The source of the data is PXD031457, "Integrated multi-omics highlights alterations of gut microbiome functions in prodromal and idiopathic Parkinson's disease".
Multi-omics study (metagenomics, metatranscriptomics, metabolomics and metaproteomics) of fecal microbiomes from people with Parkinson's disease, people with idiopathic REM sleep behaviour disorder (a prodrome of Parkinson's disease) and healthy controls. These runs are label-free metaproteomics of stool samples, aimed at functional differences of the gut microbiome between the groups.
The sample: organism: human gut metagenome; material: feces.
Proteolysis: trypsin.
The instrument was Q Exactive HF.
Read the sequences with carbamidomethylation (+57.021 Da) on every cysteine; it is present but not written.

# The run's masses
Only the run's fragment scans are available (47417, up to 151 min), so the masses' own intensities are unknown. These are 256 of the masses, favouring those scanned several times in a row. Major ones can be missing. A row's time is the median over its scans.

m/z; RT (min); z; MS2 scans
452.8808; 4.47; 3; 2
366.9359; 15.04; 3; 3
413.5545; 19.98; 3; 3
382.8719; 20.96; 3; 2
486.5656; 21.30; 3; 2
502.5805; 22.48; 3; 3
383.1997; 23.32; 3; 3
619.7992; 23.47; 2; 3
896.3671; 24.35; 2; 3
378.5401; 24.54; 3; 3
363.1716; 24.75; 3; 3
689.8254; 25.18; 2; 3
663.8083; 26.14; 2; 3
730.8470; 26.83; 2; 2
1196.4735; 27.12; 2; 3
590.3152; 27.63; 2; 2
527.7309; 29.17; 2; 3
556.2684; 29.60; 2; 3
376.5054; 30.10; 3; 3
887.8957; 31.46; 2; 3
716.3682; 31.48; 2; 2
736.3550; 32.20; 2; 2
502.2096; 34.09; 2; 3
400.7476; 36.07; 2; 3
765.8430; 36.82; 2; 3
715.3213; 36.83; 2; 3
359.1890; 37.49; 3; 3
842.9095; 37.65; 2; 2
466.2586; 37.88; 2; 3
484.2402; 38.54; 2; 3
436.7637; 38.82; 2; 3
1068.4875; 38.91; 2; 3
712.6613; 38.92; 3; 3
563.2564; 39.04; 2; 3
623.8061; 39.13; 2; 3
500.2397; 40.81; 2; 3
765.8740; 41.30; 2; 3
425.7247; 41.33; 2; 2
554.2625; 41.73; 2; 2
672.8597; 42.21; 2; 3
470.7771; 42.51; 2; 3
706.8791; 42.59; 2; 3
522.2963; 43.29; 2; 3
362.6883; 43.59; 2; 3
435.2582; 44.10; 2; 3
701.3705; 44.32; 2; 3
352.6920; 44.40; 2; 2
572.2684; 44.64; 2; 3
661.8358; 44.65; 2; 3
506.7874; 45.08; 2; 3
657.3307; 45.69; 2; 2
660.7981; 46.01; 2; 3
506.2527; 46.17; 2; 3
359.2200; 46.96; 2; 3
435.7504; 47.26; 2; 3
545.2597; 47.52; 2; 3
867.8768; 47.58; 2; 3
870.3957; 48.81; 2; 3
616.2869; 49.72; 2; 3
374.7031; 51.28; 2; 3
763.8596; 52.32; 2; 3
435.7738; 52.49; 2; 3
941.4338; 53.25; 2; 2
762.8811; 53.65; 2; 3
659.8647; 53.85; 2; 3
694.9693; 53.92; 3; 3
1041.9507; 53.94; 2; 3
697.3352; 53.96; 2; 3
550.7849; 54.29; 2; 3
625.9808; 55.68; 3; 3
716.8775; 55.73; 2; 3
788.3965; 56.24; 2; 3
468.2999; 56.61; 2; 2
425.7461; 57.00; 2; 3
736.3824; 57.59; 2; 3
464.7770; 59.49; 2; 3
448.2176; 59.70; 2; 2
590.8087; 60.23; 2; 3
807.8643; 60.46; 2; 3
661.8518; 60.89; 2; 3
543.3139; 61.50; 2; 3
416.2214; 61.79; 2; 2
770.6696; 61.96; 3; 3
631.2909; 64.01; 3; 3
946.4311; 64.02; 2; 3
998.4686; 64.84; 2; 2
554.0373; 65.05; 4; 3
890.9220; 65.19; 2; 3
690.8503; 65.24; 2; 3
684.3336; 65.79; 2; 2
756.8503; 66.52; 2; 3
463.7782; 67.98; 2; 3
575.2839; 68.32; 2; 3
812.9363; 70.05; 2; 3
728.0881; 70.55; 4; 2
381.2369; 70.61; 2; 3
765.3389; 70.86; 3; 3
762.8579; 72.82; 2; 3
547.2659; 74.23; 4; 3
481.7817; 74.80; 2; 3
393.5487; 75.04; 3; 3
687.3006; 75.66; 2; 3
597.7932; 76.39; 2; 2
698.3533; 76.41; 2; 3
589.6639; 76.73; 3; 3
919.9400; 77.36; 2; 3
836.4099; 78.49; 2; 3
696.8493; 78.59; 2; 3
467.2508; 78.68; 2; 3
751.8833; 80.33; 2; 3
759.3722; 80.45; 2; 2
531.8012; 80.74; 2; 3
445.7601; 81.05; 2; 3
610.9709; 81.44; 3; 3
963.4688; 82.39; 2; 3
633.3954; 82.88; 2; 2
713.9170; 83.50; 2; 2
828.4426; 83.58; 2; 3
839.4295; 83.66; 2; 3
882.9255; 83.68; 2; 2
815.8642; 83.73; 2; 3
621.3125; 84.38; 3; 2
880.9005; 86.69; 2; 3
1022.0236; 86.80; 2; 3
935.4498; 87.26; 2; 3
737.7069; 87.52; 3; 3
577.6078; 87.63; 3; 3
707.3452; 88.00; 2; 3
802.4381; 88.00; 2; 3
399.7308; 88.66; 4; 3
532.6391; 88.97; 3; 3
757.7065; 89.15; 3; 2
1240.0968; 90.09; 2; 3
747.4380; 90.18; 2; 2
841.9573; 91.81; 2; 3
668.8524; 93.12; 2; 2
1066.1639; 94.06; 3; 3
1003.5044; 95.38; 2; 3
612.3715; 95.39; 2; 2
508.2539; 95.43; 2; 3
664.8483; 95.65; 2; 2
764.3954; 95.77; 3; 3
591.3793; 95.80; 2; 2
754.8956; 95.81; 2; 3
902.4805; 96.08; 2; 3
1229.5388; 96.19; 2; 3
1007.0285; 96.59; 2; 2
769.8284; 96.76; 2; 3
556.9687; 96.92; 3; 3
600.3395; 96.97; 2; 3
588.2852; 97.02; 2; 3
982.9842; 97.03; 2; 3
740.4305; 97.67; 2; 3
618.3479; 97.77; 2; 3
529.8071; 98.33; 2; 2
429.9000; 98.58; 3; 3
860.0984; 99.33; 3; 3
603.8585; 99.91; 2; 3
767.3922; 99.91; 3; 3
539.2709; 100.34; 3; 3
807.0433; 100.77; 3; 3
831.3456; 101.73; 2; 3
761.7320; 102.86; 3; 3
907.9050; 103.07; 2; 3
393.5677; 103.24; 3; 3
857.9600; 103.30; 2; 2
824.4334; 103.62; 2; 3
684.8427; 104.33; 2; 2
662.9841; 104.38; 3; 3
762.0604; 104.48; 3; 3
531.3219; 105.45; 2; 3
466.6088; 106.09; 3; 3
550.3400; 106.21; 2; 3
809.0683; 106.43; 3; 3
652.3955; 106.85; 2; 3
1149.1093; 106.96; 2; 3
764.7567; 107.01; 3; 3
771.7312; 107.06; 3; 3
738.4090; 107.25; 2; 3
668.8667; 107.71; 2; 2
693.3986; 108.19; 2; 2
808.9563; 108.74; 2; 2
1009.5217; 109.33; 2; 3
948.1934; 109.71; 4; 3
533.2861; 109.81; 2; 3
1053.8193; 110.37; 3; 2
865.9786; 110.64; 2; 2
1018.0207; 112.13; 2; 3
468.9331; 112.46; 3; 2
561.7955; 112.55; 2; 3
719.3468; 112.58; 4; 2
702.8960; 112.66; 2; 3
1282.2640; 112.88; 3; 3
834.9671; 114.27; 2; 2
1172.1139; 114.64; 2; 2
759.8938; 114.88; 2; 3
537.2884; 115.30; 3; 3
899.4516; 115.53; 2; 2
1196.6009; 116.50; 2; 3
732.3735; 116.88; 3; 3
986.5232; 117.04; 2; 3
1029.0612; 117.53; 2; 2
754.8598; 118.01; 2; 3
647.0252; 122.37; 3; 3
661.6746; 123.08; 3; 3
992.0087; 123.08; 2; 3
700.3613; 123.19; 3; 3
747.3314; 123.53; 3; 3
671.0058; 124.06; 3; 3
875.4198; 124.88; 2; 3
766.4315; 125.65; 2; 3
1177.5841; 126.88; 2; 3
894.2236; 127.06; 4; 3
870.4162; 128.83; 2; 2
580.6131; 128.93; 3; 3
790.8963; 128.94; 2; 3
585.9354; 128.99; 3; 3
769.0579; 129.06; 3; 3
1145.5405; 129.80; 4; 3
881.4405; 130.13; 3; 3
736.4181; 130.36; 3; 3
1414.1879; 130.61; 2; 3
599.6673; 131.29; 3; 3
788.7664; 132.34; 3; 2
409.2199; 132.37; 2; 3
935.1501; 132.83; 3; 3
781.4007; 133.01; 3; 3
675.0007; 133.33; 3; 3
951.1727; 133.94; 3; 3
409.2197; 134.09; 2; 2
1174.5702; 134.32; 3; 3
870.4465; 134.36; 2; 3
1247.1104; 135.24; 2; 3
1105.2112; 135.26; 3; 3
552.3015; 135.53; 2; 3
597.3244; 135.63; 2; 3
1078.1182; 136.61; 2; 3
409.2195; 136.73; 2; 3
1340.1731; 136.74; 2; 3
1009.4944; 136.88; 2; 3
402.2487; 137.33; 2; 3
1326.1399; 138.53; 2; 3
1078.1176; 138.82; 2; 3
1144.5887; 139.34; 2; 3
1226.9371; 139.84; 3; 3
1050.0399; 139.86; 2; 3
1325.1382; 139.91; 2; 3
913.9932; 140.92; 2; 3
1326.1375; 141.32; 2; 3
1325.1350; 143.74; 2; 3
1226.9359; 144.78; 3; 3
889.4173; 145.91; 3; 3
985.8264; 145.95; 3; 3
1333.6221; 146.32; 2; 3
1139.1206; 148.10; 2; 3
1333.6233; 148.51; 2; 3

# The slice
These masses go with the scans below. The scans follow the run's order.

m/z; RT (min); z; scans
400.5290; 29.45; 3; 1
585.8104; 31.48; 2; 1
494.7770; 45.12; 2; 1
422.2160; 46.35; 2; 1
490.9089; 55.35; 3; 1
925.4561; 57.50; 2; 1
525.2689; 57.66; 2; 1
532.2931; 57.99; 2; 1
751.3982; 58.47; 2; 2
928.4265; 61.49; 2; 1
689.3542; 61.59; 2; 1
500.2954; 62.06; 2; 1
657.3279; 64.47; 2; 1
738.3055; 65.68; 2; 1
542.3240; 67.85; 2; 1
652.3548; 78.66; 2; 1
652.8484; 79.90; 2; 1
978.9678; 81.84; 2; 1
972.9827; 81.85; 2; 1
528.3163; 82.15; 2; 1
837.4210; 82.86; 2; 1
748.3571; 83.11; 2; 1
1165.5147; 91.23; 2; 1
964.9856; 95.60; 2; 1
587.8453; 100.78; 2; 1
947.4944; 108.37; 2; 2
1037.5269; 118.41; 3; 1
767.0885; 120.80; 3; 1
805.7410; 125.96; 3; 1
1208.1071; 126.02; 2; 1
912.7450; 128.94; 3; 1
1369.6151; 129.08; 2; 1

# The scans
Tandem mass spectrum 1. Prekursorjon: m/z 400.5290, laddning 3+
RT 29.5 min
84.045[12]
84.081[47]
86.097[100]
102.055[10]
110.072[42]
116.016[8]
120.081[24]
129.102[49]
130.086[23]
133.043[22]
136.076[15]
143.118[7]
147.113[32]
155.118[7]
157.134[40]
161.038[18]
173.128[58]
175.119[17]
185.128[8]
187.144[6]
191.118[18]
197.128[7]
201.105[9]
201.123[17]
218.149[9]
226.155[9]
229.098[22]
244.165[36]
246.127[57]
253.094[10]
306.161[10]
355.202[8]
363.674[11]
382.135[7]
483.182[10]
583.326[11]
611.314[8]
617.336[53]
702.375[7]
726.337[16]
Rank 1: CITVDHETPK - very strong
Assignments:
| m/z | ion |
|---|---|
| 84.045 | Imm-E-H2O |
| 84.081 | Imm-K-NH3 |
| 86.097 | Imm-L/I |
| 102.055 | Imm-E |
| 110.072 | Imm-H |
| 129.102 | y(1)-H2O |
| 130.086 | y(1)-NH3 |
| 133.043 | a(1) |
| 147.113 | y(1) |
| 173.128 | int TV-CO |
| 201.123 | int TV |
| 226.155 | y(2)-H2O |
| 244.165 | y(2) |
| 246.127 | a(2) |
| 253.094 | int DH |
| 306.161 | y(5)^2 |
| 363.674 | y(6)^2 |
| 382.135 | int DHE |
| 483.182 | int DHET |
| 611.314 | y(5) |

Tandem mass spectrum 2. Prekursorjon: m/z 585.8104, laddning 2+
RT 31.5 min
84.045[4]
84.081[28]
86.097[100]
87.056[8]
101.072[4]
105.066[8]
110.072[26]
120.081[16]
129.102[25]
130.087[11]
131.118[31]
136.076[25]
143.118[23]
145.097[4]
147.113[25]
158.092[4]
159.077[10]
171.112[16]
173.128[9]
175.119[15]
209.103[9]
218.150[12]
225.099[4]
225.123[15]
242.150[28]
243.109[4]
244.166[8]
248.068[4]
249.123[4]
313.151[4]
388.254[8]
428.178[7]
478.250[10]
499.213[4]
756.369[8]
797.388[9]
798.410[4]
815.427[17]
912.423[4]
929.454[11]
Rank 1: LQNPTNDAVAK - strong
Assignments:
| m/z | ion |
|---|---|
| 84.045 | Imm-Q-NH3 |
| 84.081 | Imm-K-NH3 |
| 86.097 | Imm-L/I |
| 87.056 | Imm-N |
| 101.072 | Imm-Q |
| 129.102 | y(1)-H2O |
| 130.087 | y(1)-NH3 |
| 143.118 | int AV-CO |
| 147.113 | y(1) |
| 171.112 | int AV |
| 218.150 | y(2) |
| 225.123 | b(2)-NH3 |
| 242.150 | b(2) |
| 243.109 | int QN |
| 313.151 | int NPT |
| 388.254 | y(4) |
| 428.178 | int PTND |
| 499.213 | int PTNDA |
| 798.410 | y(8)-NH3 |
| 815.427 | y(8) |

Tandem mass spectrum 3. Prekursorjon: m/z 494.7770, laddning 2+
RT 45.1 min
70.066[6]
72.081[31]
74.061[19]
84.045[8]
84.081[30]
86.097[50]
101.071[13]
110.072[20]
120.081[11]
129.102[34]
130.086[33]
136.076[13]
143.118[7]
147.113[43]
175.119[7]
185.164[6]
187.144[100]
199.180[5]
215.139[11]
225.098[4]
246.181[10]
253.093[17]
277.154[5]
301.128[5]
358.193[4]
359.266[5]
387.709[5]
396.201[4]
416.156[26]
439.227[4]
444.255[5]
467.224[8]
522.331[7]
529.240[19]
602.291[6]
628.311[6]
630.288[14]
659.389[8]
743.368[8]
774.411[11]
Rank 1: TLDHYLVK - very strong
Assignments:
| m/z | ion |
|---|---|
| 72.081 | Imm-V |
| 74.061 | a(1) |
| 84.081 | Imm-K-NH3 |
| 86.097 | Imm-L/I |
| 110.072 | Imm-H |
| 129.102 | y(1)-H2O |
| 130.086 | y(1)-NH3 |
| 136.076 | Imm-Y |
| 147.113 | y(1) |
| 187.144 | a(2) |
| 215.139 | b(2) |
| 225.098 | int DH-CO |
| 246.181 | y(2) |
| 253.093 | int DH |
| 277.154 | int YL |
| 301.128 | int HY |
| 359.266 | y(3) |
| 387.709 | y(6)^2 |
| 416.156 | int DHY |
| 439.227 | a(4) |
| 444.255 | y(7)^2 |
| 467.224 | b(4) |
| 522.331 | y(4) |
| 529.240 | int LDHY |
| 602.291 | a(5) |
| 630.288 | b(5) |
| 659.389 | y(5) |
| 743.368 | b(6) |
| 774.411 | y(6) |

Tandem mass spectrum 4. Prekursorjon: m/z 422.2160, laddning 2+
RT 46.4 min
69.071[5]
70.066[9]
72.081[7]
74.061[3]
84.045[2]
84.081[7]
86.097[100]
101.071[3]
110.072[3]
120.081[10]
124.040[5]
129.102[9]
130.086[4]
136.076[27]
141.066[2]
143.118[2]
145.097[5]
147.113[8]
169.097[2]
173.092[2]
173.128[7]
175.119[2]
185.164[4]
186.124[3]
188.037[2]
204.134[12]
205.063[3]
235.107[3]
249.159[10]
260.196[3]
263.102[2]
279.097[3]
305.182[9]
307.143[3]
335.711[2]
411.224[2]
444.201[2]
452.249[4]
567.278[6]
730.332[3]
Rank 1: IYDFTGK - strong
Assignments:
| m/z | ion |
|---|---|
| 74.061 | Imm-T |
| 84.081 | Imm-K-NH3 |
| 86.097 | Imm-L/I |
| 120.081 | Imm-F |
| 129.102 | y(1)-H2O |
| 130.086 | y(1)-NH3 |
| 136.076 | Imm-Y |
| 147.113 | y(1) |
| 186.124 | y(2)-H2O |
| 204.134 | y(2) |
| 235.107 | int DF-CO |
| 249.159 | a(2) |
| 263.102 | int DF |
| 279.097 | int YD |
| 305.182 | y(3) |
| 452.249 | y(4) |
| 567.278 | y(5) |

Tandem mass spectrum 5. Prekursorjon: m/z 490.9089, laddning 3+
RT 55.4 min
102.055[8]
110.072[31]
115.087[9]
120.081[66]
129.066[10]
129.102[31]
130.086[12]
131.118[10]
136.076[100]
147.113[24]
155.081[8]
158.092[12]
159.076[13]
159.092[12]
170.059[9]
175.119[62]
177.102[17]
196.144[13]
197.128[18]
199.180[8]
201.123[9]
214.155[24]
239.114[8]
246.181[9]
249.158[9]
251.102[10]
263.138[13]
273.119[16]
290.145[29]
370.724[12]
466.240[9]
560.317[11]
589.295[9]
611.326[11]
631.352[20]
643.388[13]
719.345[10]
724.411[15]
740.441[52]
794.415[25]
Rank 1: AGYFTHYAGAGTVR - strong
Assignments:
| m/z | ion |
|---|---|
| 110.072 | Imm-H |
| 120.081 | Imm-F |
| 129.066 | b(2) |
| 136.076 | Imm-Y |
| 158.092 | y(1)-NH3 |
| 159.076 | int GT |
| 175.119 | y(1) |
| 201.123 | int TV |
| 239.114 | int TH |
| 466.240 | y(9)^2 |
| 560.317 | y(6) |
| 631.352 | y(7) |
| 794.415 | y(8) |

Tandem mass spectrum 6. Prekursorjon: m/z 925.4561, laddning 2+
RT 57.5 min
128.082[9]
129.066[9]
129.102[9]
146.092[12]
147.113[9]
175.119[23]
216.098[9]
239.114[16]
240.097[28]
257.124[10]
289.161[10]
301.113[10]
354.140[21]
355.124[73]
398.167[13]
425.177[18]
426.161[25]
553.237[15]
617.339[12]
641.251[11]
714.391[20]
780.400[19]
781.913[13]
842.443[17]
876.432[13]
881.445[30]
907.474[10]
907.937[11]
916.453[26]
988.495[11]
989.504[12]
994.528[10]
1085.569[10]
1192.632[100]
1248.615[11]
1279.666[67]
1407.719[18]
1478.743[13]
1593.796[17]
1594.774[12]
Rank 1: QQDAQSPTLTYNTINR - very strong
Assignments:
| m/z | ion |
|---|---|
| 175.119 | y(1) |
| 216.098 | int QS |
| 239.114 | b(2)-H2O |
| 240.097 | b(2)-NH3 |
| 257.124 | b(2) |
| 289.161 | y(2) |
| 354.140 | b(3)-H2O |
| 355.124 | b(3)-NH3 |
| 425.177 | b(4)-H2O |
| 426.161 | b(4)-NH3 |
| 553.237 | b(5)-H2O |
| 617.339 | y(5) |
| 641.251 | b(6)-NH3 |
| 780.400 | y(6) |
| 881.445 | y(7) |
| 916.453 | prec-H2O^2 |
| 994.528 | y(8) |
| 1192.632 | y(10) |
| 1279.666 | y(11) |
| 1407.719 | y(12) |
| 1478.743 | y(13) |
| 1593.796 | y(14) |

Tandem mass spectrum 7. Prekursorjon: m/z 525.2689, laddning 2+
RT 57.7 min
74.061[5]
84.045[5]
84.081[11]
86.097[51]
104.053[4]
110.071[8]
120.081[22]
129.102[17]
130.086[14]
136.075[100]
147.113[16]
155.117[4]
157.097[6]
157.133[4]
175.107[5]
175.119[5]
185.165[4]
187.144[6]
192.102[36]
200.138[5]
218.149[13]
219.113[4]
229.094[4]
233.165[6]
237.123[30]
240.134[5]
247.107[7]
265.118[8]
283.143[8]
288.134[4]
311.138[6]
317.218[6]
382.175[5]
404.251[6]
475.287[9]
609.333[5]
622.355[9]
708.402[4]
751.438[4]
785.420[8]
Rank 1: YTYFASVAK - very strong
Assignments:
| m/z | ion |
|---|---|
| 74.061 | Imm-T |
| 84.081 | Imm-K-NH3 |
| 120.081 | Imm-F |
| 129.102 | y(1)-H2O |
| 130.086 | y(1)-NH3 |
| 136.075 | Imm-Y |
| 147.113 | y(1) |
| 200.138 | y(2)-H2O |
| 218.149 | y(2) |
| 219.113 | int FA |
| 237.123 | a(2) |
| 247.107 | b(2)-H2O |
| 265.118 | b(2) |
| 283.143 | int YF-CO |
| 311.138 | int YF |
| 317.218 | y(3) |
| 382.175 | int YFA |
| 404.251 | y(4) |
| 475.287 | y(5) |
| 622.355 | y(6) |
| 785.420 | y(7) |

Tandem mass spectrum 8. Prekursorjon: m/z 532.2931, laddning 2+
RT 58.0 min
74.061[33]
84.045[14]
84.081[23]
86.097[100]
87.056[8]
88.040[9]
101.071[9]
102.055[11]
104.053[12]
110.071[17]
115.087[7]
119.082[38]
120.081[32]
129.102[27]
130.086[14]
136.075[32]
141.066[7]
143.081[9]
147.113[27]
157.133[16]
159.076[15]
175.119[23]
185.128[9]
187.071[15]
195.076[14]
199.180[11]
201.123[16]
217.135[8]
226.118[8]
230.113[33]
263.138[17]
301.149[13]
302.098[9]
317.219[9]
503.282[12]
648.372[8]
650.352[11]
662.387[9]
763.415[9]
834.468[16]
Rank 1: AASFLAEGAVK - very strong
Assignments:
| m/z | ion |
|---|---|
| 84.045 | Imm-E-H2O |
| 84.081 | Imm-K-NH3 |
| 86.097 | Imm-L/I |
| 102.055 | Imm-E |
| 115.087 | a(2) |
| 120.081 | Imm-F |
| 129.102 | y(1)-H2O |
| 130.086 | y(1)-NH3 |
| 143.081 | b(2) |
| 147.113 | y(1) |
| 230.113 | b(3) |
| 317.219 | y(3) |
| 503.282 | y(5) |
| 834.468 | y(8) |

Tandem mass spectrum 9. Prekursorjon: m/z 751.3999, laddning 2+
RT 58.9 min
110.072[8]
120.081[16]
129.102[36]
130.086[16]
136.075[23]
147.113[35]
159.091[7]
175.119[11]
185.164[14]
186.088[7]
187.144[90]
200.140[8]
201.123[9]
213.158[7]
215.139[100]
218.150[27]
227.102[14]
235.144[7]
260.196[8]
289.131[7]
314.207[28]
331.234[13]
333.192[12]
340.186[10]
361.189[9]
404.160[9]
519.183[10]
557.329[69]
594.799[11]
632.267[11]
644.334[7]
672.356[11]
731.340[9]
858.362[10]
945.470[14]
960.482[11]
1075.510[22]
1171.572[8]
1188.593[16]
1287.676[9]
Rank 1: TLVLDCKDPEIAK - very strong
Assignments:
| m/z | ion |
|---|---|
| 129.102 | y(1)-H2O |
| 130.086 | y(1)-NH3 |
| 147.113 | y(1) |
| 185.164 | int LV-CO |
| 187.144 | a(2) |
| 200.140 | y(2)-H2O |
| 201.123 | y(2)-NH3 |
| 213.158 | int LV |
| 215.139 | b(2) |
| 218.150 | y(2) |
| 227.102 | int PE |
| 289.131 | int CK |
| 314.207 | b(3) |
| 331.234 | y(3) |
| 340.186 | int PEI |
| 404.160 | int DCK |
| 519.183 | int DCKD |
| 557.329 | y(5) |
| 594.799 | y(10)^2 |
| 644.334 | y(11)^2 |
| 672.356 | y(6) |
| 945.470 | b(8) |
| 960.482 | y(8) |
| 1075.510 | y(9) |
| 1171.572 | b(10) |
| 1188.593 | y(10) |

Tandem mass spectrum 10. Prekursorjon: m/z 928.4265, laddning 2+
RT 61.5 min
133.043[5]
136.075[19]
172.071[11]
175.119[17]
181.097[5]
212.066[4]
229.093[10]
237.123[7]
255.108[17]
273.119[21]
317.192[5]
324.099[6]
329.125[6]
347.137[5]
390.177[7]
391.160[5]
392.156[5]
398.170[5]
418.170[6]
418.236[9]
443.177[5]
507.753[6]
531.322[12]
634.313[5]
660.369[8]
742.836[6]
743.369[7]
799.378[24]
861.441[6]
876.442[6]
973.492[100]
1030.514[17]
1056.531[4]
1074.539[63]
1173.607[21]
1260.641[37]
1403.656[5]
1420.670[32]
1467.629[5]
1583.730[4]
Rank 1: NNYNEMEVNLNQASSK at M+1 - moderate
Assignments:
| m/z | ion |
|---|---|
| 136.075 | Imm-Y |
| 212.066 | b(2)-NH3 |
| 229.093 | b(2) |
| 392.156 | b(3) |
| 634.313 | y(6) |
| 861.441 | y(8) |

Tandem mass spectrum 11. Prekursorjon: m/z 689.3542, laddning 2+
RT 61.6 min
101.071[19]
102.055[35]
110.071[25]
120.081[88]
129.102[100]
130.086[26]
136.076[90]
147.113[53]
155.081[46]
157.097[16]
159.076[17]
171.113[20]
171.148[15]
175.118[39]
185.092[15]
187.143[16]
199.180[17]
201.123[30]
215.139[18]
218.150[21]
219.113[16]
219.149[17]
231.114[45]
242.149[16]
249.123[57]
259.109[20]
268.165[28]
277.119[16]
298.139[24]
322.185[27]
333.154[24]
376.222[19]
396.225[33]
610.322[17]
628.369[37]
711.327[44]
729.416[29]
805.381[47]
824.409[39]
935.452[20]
Rank 1: GTPGLQIGYDASAK - strong
Assignments:
| m/z | ion |
|---|---|
| 101.071 | Imm-Q |
| 129.102 | y(1)-H2O |
| 130.086 | y(1)-NH3 |
| 136.076 | Imm-Y |
| 147.113 | y(1) |
| 159.076 | b(2) |
| 201.123 | y(2)-NH3 |
| 218.150 | y(2) |
| 268.165 | int PGL |
| 376.222 | y(4) |
| 396.225 | int PGLQ |
| 610.322 | y(12)^2 |
| 711.327 | y(7) |
| 824.409 | y(8) |
| 935.452 | y(9)-NH3 |

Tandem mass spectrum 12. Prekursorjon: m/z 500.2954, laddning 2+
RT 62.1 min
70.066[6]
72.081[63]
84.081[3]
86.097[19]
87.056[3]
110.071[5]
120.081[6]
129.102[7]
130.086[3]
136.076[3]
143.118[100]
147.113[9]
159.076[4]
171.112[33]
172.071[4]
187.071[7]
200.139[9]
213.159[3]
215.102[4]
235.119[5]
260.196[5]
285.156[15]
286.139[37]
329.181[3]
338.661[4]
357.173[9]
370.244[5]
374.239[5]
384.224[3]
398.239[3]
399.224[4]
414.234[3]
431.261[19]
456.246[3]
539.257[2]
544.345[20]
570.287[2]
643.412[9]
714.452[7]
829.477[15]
Rank 1: AVDAVLGNIK - very strong
Assignments:
| m/z | ion |
|---|---|
| 72.081 | Imm-V |
| 84.081 | Imm-K-NH3 |
| 86.097 | Imm-L/I |
| 87.056 | Imm-N |
| 129.102 | y(1)-H2O |
| 130.086 | y(1)-NH3 |
| 143.118 | a(2) |
| 147.113 | y(1) |
| 159.076 | int DA-CO |
| 171.112 | b(2) |
| 172.071 | int GN |
| 187.071 | int DA |
| 213.159 | int VL |
| 215.102 | int VD |
| 260.196 | y(2) |
| 285.156 | int LGN |
| 286.139 | b(3) |
| 329.181 | a(4) |
| 357.173 | b(4) |
| 374.239 | y(3) |
| 384.224 | int VLGN |
| 398.239 | int LGNI |
| 399.224 | int DAVL |
| 414.234 | y(4)-NH3 |
| 431.261 | y(4) |
| 456.246 | b(5) |
| 544.345 | y(5) |
| 643.412 | y(6) |
| 714.452 | y(7) |
| 829.477 | y(8) |

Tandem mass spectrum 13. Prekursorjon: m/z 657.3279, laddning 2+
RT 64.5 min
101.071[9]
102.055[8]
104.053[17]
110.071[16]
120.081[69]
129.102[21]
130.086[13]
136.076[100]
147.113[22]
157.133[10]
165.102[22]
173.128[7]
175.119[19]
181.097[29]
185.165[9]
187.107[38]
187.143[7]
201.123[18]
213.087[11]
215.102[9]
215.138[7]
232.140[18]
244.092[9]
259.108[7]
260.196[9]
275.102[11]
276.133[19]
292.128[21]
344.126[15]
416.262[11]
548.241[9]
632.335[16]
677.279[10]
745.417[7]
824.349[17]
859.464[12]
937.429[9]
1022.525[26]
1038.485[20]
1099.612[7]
Rank 1: YQYNITDQIR - very strong
Assignments:
| m/z | ion |
|---|---|
| 101.071 | Imm-Q |
| 136.076 | Imm-Y |
| 175.119 | y(1) |
| 275.102 | b(2)-NH3 |
| 292.128 | b(2) |
| 416.262 | y(3) |
| 632.335 | y(5) |
| 745.417 | y(6) |
| 859.464 | y(7) |
| 1022.525 | y(8) |

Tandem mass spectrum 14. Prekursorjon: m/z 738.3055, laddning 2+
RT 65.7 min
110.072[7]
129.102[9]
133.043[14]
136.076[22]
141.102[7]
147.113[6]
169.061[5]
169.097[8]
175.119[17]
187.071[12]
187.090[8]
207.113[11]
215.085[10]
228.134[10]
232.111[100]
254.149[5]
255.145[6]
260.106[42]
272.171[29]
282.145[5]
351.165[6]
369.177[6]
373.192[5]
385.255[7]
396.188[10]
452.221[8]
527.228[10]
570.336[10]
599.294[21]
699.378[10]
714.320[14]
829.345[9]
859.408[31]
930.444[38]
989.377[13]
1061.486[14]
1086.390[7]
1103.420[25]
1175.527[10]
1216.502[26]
Rank 1: CVINCDDFYNR - very strong
Assignments:
| m/z | ion |
|---|---|
| 133.043 | a(1) |
| 136.076 | Imm-Y |
| 175.119 | y(1) |
| 228.134 | int IN |
| 232.111 | a(2) |
| 260.106 | b(2) |
| 373.192 | b(3) |
| 452.221 | y(3) |
| 599.294 | y(4) |
| 714.320 | y(5) |
| 829.345 | y(6) |
| 989.377 | y(7) |
| 1086.390 | y(8)-NH3 |
| 1103.420 | y(8) |
| 1216.502 | y(9) |

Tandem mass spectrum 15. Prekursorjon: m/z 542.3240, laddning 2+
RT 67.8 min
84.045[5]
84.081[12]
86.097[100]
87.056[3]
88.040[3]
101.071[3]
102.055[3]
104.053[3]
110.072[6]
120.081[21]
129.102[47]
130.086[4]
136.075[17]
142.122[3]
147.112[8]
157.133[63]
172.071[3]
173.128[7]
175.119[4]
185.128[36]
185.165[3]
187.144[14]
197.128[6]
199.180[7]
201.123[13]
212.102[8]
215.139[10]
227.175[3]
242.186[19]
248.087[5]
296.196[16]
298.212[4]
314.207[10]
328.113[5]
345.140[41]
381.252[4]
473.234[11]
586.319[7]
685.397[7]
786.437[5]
Rank 1: AILTVLKPND - very strong
Assignments:
| m/z | ion |
|---|---|
| 84.081 | Imm-K-NH3 |
| 86.097 | Imm-L/I |
| 87.056 | Imm-N |
| 88.040 | Imm-D |
| 157.133 | a(2) |
| 173.128 | int TV-CO |
| 185.128 | b(2) |
| 187.144 | int LT-CO |
| 197.128 | int LT-H2O |
| 199.180 | int IL-CO |
| 201.123 | int TV |
| 212.102 | int PN |
| 215.139 | int LT |
| 227.175 | int IL |
| 242.186 | int LK |
| 248.087 | y(2) |
| 296.196 | int LTV-H2O |
| 298.212 | b(3) |
| 314.207 | int LTV |
| 328.113 | y(3)-NH3 |
| 345.140 | y(3) |
| 381.252 | b(4)-H2O |
| 473.234 | y(4) |
| 586.319 | y(5) |
| 786.437 | y(7) |

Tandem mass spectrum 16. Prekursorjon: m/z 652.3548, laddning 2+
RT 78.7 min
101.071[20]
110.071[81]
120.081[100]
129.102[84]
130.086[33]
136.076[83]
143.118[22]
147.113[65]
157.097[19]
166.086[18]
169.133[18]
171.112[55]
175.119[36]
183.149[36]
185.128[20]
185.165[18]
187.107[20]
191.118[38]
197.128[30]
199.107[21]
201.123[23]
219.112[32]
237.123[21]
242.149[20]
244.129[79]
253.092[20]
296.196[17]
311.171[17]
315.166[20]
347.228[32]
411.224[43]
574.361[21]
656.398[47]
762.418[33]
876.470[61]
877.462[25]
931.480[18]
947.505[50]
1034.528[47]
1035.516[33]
Rank 1: LGVSANGMNLSIK - very strong
Assignments:
| m/z | ion |
|---|---|
| 129.102 | y(1)-H2O |
| 130.086 | y(1)-NH3 |
| 143.118 | a(2) |
| 147.113 | y(1) |
| 171.112 | b(2) |
| 244.129 | int GVS |
| 315.166 | int NLS |
| 347.228 | y(3) |
| 574.361 | y(5) |
| 762.418 | y(7) |
| 876.470 | y(8) |
| 947.505 | y(9) |
| 1034.528 | y(10) |

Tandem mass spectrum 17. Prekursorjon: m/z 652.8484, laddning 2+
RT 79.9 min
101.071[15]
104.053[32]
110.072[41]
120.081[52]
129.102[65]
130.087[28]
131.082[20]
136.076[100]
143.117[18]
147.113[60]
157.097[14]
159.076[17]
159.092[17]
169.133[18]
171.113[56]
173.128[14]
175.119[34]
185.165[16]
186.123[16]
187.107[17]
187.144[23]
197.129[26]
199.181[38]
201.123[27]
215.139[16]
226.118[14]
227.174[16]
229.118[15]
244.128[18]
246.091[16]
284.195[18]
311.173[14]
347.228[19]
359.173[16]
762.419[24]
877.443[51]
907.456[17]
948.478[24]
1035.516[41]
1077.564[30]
Against scan 16, this peptide measures about 0.99 Da heavier. Shared peaks include scan 16's b(2), y(1), y(3) and y(7). Moved by the same mass: scan 16's y(8) to 877.443, y(9) to 948.478, y(10) to 1035.516.
Rank 1: LGVSAN(deam)GMNLSIK - very strong
Assignments:
| m/z | ion |
|---|---|
| 104.053 | Imm-M |
| 129.102 | y(1)-H2O |
| 130.087 | y(1)-NH3 |
| 143.117 | a(2) |
| 147.113 | y(1) |
| 171.113 | b(2) |
| 226.118 | int GVS-H2O |
| 244.128 | int GVS |
| 347.228 | y(3) |
| 359.173 | int MNL |
| 762.419 | y(7) |
| 877.443 | y(8) |
| 948.478 | y(9) |
| 1035.516 | y(10) |

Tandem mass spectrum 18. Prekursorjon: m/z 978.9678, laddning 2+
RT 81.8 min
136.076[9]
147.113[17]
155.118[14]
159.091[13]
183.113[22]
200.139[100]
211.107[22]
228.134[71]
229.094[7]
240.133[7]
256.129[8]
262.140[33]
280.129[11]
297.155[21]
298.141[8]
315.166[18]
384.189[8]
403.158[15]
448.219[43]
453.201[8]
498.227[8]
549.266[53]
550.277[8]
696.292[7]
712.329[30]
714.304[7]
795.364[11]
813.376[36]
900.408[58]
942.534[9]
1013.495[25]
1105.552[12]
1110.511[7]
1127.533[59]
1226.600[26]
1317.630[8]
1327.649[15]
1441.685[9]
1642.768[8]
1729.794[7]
Rank 1: NLSSNNTVNLSTYTWDK - very strong
Assignments:
| m/z | ion |
|---|---|
| 136.076 | Imm-Y |
| 147.113 | y(1) |
| 159.091 | Imm-W |
| 200.139 | a(2) |
| 211.107 | b(2)-NH3 |
| 228.134 | b(2) |
| 229.094 | int NN |
| 262.140 | y(2) |
| 297.155 | b(3)-H2O |
| 298.141 | b(3)-NH3 |
| 315.166 | b(3) |
| 384.189 | b(4)-H2O |
| 403.158 | int TWD |
| 448.219 | y(3) |
| 498.227 | b(5)-H2O |
| 549.266 | y(4) |
| 712.329 | y(5) |
| 714.304 | b(7)-NH3 |
| 795.364 | y(6)-H2O |
| 813.376 | y(6) |
| 900.408 | y(7) |
| 1013.495 | y(8) |
| 1110.511 | y(9)-NH3 |
| 1127.533 | y(9) |
| 1226.600 | y(10) |
| 1327.649 | y(11) |
| 1441.685 | y(12) |
| 1642.768 | y(14) |
| 1729.794 | y(15) |

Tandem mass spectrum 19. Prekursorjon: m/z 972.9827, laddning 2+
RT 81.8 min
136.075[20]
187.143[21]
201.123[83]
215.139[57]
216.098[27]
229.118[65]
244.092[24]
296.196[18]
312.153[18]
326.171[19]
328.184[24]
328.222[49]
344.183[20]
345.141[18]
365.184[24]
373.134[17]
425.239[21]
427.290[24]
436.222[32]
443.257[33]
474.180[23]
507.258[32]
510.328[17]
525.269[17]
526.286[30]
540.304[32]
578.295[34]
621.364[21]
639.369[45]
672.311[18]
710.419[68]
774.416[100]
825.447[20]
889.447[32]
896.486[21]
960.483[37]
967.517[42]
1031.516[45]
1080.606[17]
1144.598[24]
Rank 1: DLVTNEEIAADPVAAAM(ox)AK - very strong
Assignments:
| m/z | ion |
|---|---|
| 201.123 | a(2) |
| 216.098 | int TN |
| 229.118 | b(2) |
| 244.092 | int NE |
| 312.153 | int DPV |
| 328.184 | b(3) |
| 345.141 | int TNE |
| 365.184 | y(3) |
| 373.134 | int NEE |
| 436.222 | y(4) |
| 443.257 | y(5)-CH4SO |
| 474.180 | int TNEE |
| 507.258 | y(5) |
| 525.269 | b(5)-H2O |
| 578.295 | y(6) |
| 672.311 | b(6) |
| 710.419 | y(8)-CH4SO |
| 774.416 | y(8) |
| 825.447 | y(9)-CH4SO |
| 889.447 | y(9) |
| 896.486 | y(10)-CH4SO |
| 960.483 | y(10) |
| 967.517 | y(11)-CH4SO |
| 1031.516 | y(11) |
| 1080.606 | y(12)-CH4SO |
| 1144.598 | y(12) |

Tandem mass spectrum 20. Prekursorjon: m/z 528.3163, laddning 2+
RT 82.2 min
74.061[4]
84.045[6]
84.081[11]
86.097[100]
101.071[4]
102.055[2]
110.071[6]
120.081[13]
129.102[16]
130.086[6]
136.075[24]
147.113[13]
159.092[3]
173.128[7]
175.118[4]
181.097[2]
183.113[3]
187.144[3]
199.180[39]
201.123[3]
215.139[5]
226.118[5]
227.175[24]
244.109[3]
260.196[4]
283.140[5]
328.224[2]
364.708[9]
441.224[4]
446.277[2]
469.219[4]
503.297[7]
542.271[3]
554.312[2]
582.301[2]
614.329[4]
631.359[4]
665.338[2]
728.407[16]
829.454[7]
Rank 1: ILTPQGWLK - very strong
Assignments:
| m/z | ion |
|---|---|
| 74.061 | Imm-T |
| 84.045 | Imm-Q-NH3 |
| 84.081 | Imm-K-NH3 |
| 86.097 | Imm-L/I |
| 101.071 | Imm-Q |
| 129.102 | y(1)-H2O |
| 130.086 | y(1)-NH3 |
| 147.113 | y(1) |
| 159.092 | Imm-W |
| 187.144 | int LT-CO |
| 199.180 | a(2) |
| 215.139 | int LT |
| 226.118 | int PQ |
| 227.175 | b(2) |
| 244.109 | int GW |
| 260.196 | y(2) |
| 283.140 | int PQG |
| 328.224 | b(3) |
| 364.708 | y(6)^2 |
| 446.277 | y(3) |
| 469.219 | int PQGW |
| 503.297 | y(4) |
| 582.301 | int PQGWL |
| 614.329 | y(5)-NH3 |
| 631.359 | y(5) |
| 728.407 | y(6) |
| 829.454 | y(7) |

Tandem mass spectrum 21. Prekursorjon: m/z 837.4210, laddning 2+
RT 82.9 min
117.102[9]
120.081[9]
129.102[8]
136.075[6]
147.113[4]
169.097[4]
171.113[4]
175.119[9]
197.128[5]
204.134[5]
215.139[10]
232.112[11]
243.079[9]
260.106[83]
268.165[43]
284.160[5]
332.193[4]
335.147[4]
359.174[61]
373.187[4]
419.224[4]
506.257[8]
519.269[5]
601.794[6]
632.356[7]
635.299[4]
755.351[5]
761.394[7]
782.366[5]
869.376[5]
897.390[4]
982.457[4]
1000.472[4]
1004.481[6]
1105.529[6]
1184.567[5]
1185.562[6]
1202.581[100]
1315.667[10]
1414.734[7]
Rank 1: VCVIPTNEELAICR - very strong
Assignments:
| m/z | ion |
|---|---|
| 175.119 | y(1) |
| 232.112 | a(2) |
| 260.106 | b(2) |
| 335.147 | y(2) |
| 359.174 | b(3) |
| 373.187 | int CVI |
| 519.269 | y(4) |
| 601.794 | y(10)^2 |
| 632.356 | y(5) |
| 761.394 | y(6) |
| 1004.481 | y(8) |
| 1105.529 | y(9) |
| 1184.567 | y(10)-H2O |
| 1185.562 | y(10)-NH3 |
| 1202.581 | y(10) |
| 1315.667 | y(11) |
| 1414.734 | y(12) |
Apparently also in the isolation window: EIETYHNLLEGGQEDFESSGAGK, charge 3, m/z 837.38; its peaks: y(1) 147.113, y(2) 204.134, y(4) 332.193, y(5) 419.224, y(6) 506.257, y(7) 635.299, y(8) 782.366, y(9) 897.390, b(8) 1000.472

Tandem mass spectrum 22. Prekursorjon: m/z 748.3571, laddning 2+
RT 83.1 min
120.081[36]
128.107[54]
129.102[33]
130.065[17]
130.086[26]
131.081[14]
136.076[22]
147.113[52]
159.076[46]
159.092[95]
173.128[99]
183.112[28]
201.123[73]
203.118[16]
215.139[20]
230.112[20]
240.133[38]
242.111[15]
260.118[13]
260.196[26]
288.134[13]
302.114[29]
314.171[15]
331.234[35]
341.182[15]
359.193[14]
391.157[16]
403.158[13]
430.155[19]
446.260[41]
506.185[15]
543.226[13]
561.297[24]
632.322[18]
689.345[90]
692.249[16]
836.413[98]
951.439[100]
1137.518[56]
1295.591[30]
Rank 1: VTGTWDFGADDALK - very strong
Assignments:
| m/z | ion |
|---|---|
| 120.081 | Imm-F |
| 129.102 | y(1)-H2O |
| 130.086 | y(1)-NH3 |
| 131.081 | int TG-CO |
| 147.113 | y(1) |
| 159.076 | int TG |
| 159.092 | Imm-W |
| 173.128 | a(2) |
| 183.112 | b(2)-H2O |
| 201.123 | b(2) |
| 240.133 | b(3)-H2O |
| 260.196 | y(2) |
| 288.134 | int TW |
| 302.114 | int WD |
| 331.234 | y(3) |
| 341.182 | b(4)-H2O |
| 359.193 | b(4) |
| 391.157 | int DFGA |
| 403.158 | int TWD |
| 446.260 | y(4) |
| 632.322 | y(6) |
| 689.345 | y(7) |
| 836.413 | y(8) |
| 951.439 | y(9) |
| 1137.518 | y(10) |
| 1295.591 | y(12) |

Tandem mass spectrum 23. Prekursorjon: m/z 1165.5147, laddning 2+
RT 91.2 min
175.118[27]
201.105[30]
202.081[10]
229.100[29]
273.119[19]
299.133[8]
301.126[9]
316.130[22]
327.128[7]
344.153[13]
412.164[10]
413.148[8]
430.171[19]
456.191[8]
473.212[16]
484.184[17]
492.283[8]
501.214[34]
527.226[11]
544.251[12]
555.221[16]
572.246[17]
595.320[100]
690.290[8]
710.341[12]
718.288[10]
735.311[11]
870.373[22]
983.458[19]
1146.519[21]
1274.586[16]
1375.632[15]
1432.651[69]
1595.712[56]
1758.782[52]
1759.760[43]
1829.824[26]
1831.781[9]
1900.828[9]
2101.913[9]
Rank 1: PMSNAAYYGTQYLCDGSYIR - very strong
Assignments:
| m/z | ion |
|---|---|
| 175.118 | y(1) |
| 201.105 | a(2) |
| 202.081 | int SN |
| 229.100 | b(2) |
| 273.119 | int SNA |
| 316.130 | b(3) |
| 344.153 | int SNAA |
| 412.164 | b(4)-H2O |
| 413.148 | b(4)-NH3 |
| 430.171 | b(4) |
| 484.184 | b(5)-NH3 |
| 501.214 | b(5) |
| 544.251 | a(6) |
| 555.221 | b(6)-NH3 |
| 572.246 | b(6) |
| 595.320 | y(5) |
| 710.341 | y(6) |
| 718.288 | b(7)-NH3 |
| 735.311 | b(7) |
| 870.373 | y(7) |
| 983.458 | y(8) |
| 1146.519 | y(9) |
| 1274.586 | y(10) |
| 1375.632 | y(11) |
| 1432.651 | y(12) |
| 1595.712 | y(13) |
| 1758.782 | y(14) |
| 1829.824 | y(15) |
| 1900.828 | y(16) |
| 2101.913 | y(18) |

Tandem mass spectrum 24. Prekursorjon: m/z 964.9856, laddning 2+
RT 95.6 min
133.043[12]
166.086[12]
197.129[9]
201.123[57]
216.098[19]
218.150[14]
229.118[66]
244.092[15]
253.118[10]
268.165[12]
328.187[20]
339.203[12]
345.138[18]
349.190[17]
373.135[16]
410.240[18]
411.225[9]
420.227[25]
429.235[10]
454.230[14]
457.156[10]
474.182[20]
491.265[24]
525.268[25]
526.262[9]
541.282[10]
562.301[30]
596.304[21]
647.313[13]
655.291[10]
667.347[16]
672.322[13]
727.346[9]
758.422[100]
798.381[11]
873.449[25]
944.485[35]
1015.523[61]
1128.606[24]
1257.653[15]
Relative to scan 19, the neutral mass is about 15.99 Da lighter. Shared peaks include that scan's b(2), b(3) and b(6). Moved by the same mass: that scan's y(3) to 349.190, y(4) to 420.227, y(5) to 491.265, y(6) to 562.301, y(8) to 758.422.
Rank 1: DLVTNEEIAADPVAAAMAK - very strong
Assignments:
| m/z | ion |
|---|---|
| 197.129 | int PV |
| 201.123 | a(2) |
| 216.098 | int TN |
| 218.150 | y(2) |
| 229.118 | b(2) |
| 244.092 | int NE |
| 268.165 | int PVA |
| 328.187 | b(3) |
| 339.203 | int PVAA |
| 345.138 | int TNE |
| 349.190 | y(3) |
| 373.135 | int NEE |
| 410.240 | int PVAAA |
| 411.225 | b(4)-H2O |
| 420.227 | y(4) |
| 429.235 | b(4) |
| 474.182 | int TNEE |
| 491.265 | y(5) |
| 525.268 | b(5)-H2O |
| 541.282 | int PVAAAM |
| 562.301 | y(6) |
| 655.291 | b(6)-NH3 |
| 672.322 | b(6) |
| 758.422 | y(8) |
| 873.449 | y(9) |
| 944.485 | y(10) |
| 1015.523 | y(11) |
| 1128.606 | y(12) |
| 1257.653 | y(13) |

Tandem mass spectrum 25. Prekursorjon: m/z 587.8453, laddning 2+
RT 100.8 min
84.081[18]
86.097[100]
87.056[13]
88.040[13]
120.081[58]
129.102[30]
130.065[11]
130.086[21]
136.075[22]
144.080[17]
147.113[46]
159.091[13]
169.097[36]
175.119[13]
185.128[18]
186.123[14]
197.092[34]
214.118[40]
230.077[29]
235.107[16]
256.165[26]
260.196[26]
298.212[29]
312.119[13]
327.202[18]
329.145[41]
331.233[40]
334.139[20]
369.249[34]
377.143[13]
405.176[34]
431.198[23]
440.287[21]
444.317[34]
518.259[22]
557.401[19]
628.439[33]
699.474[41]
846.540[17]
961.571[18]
Rank 1: VNDFAAIIALK - very strong
Assignments:
| m/z | ion |
|---|---|
| 84.081 | Imm-K-NH3 |
| 86.097 | Imm-L/I |
| 87.056 | Imm-N |
| 88.040 | Imm-D |
| 120.081 | Imm-F |
| 129.102 | y(1)-H2O |
| 130.086 | y(1)-NH3 |
| 147.113 | y(1) |
| 185.128 | int AI |
| 186.123 | a(2) |
| 197.092 | b(2)-NH3 |
| 214.118 | b(2) |
| 230.077 | int ND |
| 256.165 | int AAI |
| 260.196 | y(2) |
| 298.212 | int AII |
| 312.119 | b(3)-NH3 |
| 329.145 | b(3) |
| 331.233 | y(3) |
| 334.139 | int DFA |
| 369.249 | int AAII |
| 377.143 | int NDF |
| 405.176 | int DFAA |
| 444.317 | y(4) |
| 557.401 | y(5) |
| 628.439 | y(6) |
| 699.474 | y(7) |
| 846.540 | y(8) |
| 961.571 | y(9) |

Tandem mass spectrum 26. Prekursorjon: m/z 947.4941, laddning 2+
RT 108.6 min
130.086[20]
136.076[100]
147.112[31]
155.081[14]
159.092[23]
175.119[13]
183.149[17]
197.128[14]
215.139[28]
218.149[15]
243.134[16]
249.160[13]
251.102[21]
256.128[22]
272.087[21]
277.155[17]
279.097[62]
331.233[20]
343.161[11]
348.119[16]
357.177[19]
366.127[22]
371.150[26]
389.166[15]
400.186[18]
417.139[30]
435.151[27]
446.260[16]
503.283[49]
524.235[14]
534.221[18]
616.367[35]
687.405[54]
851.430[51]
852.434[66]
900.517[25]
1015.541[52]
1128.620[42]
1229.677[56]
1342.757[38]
Rank 1: no confident match

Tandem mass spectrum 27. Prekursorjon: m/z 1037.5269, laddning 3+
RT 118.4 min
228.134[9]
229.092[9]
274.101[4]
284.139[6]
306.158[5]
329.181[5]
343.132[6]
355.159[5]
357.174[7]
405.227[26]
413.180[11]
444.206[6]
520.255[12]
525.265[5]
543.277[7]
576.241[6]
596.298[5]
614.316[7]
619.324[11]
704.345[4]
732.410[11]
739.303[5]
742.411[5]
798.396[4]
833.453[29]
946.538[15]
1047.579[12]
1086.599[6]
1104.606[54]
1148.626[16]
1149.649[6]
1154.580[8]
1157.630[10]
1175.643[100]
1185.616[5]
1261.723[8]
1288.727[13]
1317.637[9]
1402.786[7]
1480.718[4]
Rank 1: AVGESVAKPWEYYNNNIAGTLTLVDVMR - very strong
Assignments:
| m/z | ion |
|---|---|
| 228.134 | b(3) |
| 229.092 | int NN |
| 274.101 | int GES |
| 284.139 | int PW |
| 306.158 | y(2) |
| 329.181 | a(4) |
| 357.174 | b(4) |
| 405.227 | y(3) |
| 413.180 | int PWE |
| 444.206 | b(5) |
| 520.255 | y(4) |
| 525.265 | b(6)-H2O |
| 543.277 | b(6) |
| 576.241 | int PWEY |
| 596.298 | b(7)-H2O |
| 614.316 | b(7) |
| 619.324 | y(5) |
| 732.410 | y(6) |
| 739.303 | int PWEYY |
| 742.411 | b(8) |
| 833.453 | y(7) |
| 946.538 | y(8) |
| 1047.579 | y(9) |
| 1086.599 | y(10)-H2O |
| 1104.606 | y(10) |
| 1154.580 | b(11) |
| 1157.630 | y(11)-H2O |
| 1175.643 | y(11) |
| 1288.727 | y(12) |
| 1317.637 | b(12) |
| 1402.786 | y(13) |
| 1480.718 | b(13) |

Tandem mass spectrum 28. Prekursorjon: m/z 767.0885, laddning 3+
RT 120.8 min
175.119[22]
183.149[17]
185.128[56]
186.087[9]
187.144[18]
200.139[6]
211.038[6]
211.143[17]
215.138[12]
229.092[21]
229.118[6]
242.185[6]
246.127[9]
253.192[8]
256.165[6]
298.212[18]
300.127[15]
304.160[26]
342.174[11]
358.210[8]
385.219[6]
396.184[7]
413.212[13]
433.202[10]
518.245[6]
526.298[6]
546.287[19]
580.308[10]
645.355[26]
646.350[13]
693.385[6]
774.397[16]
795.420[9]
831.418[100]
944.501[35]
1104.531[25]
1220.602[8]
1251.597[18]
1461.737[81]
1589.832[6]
Rank 1: LALANNLKPIFCIGEVLEER - very strong
Assignments:
| m/z | ion |
|---|---|
| 175.119 | y(1) |
| 183.149 | int PI-CO |
| 185.128 | b(2) |
| 186.087 | int AN |
| 211.143 | int PI |
| 229.092 | int NN |
| 229.118 | int EV |
| 242.185 | int LK |
| 256.165 | int ALA |
| 298.212 | b(3) |
| 300.127 | int ANN |
| 304.160 | y(2) |
| 342.174 | int NNL |
| 358.210 | int PIF |
| 413.212 | int LANN |
| 433.202 | y(3) |
| 518.245 | int PIFC |
| 546.287 | y(4) |
| 580.308 | b(6)-NH3 |
| 645.355 | y(5) |
| 693.385 | b(7)-NH3 |
| 774.397 | y(6) |
| 795.420 | y(13)^2 |
| 831.418 | y(7) |
| 944.501 | y(8) |
| 1104.531 | y(9) |
| 1251.597 | y(10) |
| 1461.737 | y(12) |
| 1589.832 | y(13) |

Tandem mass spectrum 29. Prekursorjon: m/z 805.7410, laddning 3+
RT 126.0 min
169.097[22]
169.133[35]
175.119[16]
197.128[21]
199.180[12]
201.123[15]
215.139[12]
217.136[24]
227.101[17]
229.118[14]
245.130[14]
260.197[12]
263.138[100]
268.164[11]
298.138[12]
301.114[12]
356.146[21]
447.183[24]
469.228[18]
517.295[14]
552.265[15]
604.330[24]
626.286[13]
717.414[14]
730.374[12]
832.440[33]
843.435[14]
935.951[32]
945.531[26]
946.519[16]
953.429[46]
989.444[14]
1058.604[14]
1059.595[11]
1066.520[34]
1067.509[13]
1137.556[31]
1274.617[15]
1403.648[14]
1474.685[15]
Rank 1: LMDYTPEEITYLIDLSQELK at M+1 - strong
Assignments:
| m/z | ion |
|---|---|
| 217.136 | a(2) |
| 245.130 | b(2) |
| 260.197 | y(2) |
| 356.146 | int PEE |
| 469.228 | int PEEI |
| 517.295 | y(4) |
| 604.330 | y(5) |
| 717.414 | y(6) |
| 832.440 | y(7) |
| 945.531 | y(8) |
| 1058.604 | y(9) |

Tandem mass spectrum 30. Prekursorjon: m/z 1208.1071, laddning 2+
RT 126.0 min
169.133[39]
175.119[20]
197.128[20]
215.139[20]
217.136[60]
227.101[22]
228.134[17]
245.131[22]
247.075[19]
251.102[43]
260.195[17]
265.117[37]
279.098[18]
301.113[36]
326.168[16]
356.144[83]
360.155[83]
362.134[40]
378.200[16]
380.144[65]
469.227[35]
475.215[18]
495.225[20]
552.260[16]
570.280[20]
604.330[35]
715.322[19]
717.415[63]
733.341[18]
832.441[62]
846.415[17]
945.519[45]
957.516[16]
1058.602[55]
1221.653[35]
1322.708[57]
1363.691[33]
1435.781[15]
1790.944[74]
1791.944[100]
Rank 1: LMDYTPEEITYLIDLSQELK at M+1 - very strong
Assignments:
| m/z | ion |
|---|---|
| 197.128 | int IT-H2O |
| 215.139 | int IT |
| 217.136 | a(2) |
| 227.101 | int PE |
| 245.131 | b(2) |
| 247.075 | int MD |
| 251.102 | int DY-CO |
| 260.195 | y(2) |
| 265.117 | int YT |
| 279.098 | int DY |
| 356.144 | int PEE |
| 360.155 | b(3) |
| 362.134 | int DYT-H2O |
| 378.200 | int ITY |
| 380.144 | int DYT |
| 469.227 | int PEEI |
| 604.330 | y(5) |
| 717.415 | y(6) |
| 733.341 | int PEEITY |
| 832.441 | y(7) |
| 945.519 | y(8) |
| 1058.602 | y(9) |
| 1221.653 | y(10) |
| 1322.708 | y(11) |
| 1435.781 | y(12) |
| 1790.944 | y(15) |
| 1791.944 | y(15)+i |

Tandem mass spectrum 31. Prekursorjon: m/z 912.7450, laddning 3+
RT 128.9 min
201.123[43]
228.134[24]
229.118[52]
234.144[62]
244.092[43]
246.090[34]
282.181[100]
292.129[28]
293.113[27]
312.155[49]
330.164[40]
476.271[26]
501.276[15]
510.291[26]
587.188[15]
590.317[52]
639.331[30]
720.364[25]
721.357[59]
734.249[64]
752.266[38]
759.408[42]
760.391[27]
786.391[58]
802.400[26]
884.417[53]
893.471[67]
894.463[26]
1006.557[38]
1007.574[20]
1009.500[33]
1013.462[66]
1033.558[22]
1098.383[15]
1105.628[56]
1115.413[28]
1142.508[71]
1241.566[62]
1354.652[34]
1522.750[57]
Rank 1: ESCNNFYEAVPAIVEEYMNEISK - very strong
Assignments:
| m/z | ion |
|---|---|
| 201.123 | int IS |
| 229.118 | int VE |
| 234.144 | y(2) |
| 244.092 | int NE |
| 246.090 | int MN |
| 282.181 | int PAI |
| 293.113 | int YE |
| 312.155 | int EIS-H2O |
| 330.164 | int EIS |
| 476.271 | y(4) |
| 510.291 | int PAIVE |
| 587.188 | b(5)-H2O |
| 590.317 | y(5) |
| 639.331 | int PAIVEE |
| 721.357 | y(6) |
| 734.249 | b(6)-H2O |
| 752.266 | b(6) |
| 802.400 | y(14)-H2O^2 |
| 884.417 | y(7) |
| 1013.462 | y(8) |
| 1098.383 | b(9)-NH3 |
| 1115.413 | b(9) |
| 1142.508 | y(9) |
| 1241.566 | y(10) |
| 1354.652 | y(11) |
| 1522.750 | y(13) |

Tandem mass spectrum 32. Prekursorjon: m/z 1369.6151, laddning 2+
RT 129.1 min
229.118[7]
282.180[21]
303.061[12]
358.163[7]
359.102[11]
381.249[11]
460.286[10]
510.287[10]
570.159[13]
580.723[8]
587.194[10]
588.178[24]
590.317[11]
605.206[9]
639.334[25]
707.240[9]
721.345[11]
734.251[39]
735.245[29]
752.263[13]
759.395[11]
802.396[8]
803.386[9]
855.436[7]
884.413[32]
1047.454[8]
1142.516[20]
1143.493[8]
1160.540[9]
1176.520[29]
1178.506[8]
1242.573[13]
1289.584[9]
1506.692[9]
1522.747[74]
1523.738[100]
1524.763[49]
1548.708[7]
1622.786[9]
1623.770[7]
Rank 1: ESCNNFYEAVPAIVEEYMNEISK at M+2 - strong
Assignments:
| m/z | ion |
|---|---|
| 229.118 | int VE |
| 282.180 | int PAI |
| 358.163 | int VEE |
| 359.102 | b(3)-H2O |
| 381.249 | int VPAI |
| 587.194 | b(5)-H2O |
| 588.178 | b(5)-NH3 |
| 590.317 | y(5) |
| 605.206 | b(5) |
| 639.334 | int PAIVEE |
| 721.345 | y(6) |
| 734.251 | b(6)-H2O |
| 735.245 | b(6)-NH3 |
| 752.263 | b(6) |
| 802.396 | y(14)-H2O^2 |
| 884.413 | y(7) |
| 1142.516 | y(9) |
| 1522.747 | y(13) |
| 1523.738 | y(13)+i |

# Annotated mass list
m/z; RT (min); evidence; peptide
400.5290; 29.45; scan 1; CITVDHETPK
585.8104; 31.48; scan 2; LQNPTNDAVAK
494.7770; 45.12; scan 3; TLDHYLVK
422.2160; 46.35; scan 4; IYDFTGK
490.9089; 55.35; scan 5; AGYFTHYAGAGTVR
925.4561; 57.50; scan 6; QQDAQSPTLTYNTINR
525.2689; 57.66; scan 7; YTYFASVAK
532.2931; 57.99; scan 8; AASFLAEGAVK
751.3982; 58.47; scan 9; TLVLDCKDPEIAK
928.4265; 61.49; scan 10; NNYNEMEVNLNQASSK at M+1 (uncertain)
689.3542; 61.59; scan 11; GTPGLQIGYDASAK
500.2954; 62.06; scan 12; AVDAVLGNIK
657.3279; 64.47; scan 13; YQYNITDQIR
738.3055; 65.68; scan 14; CVINCDDFYNR
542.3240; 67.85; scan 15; AILTVLKPND
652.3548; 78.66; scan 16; LGVSANGMNLSIK
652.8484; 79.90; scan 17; LGVSAN(deam)GMNLSIK
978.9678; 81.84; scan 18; NLSSNNTVNLSTYTWDK
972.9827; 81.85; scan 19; DLVTNEEIAADPVAAAM(ox)AK
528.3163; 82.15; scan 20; ILTPQGWLK
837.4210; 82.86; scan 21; VCVIPTNEELAICR
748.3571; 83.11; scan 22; VTGTWDFGADDALK
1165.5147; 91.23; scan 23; PMSNAAYYGTQYLCDGSYIR
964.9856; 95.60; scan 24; DLVTNEEIAADPVAAAMAK
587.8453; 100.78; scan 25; VNDFAAIIALK
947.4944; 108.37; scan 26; unassigned
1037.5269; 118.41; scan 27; AVGESVAKPWEYYNNNIAGTLTLVDVMR
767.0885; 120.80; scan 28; LALANNLKPIFCIGEVLEER
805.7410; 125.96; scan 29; LMDYTPEEITYLIDLSQELK at M+1
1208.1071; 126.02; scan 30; LMDYTPEEITYLIDLSQELK at M+1
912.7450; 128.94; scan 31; ESCNNFYEAVPAIVEEYMNEISK
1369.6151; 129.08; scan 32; ESCNNFYEAVPAIVEEYMNEISK at M+2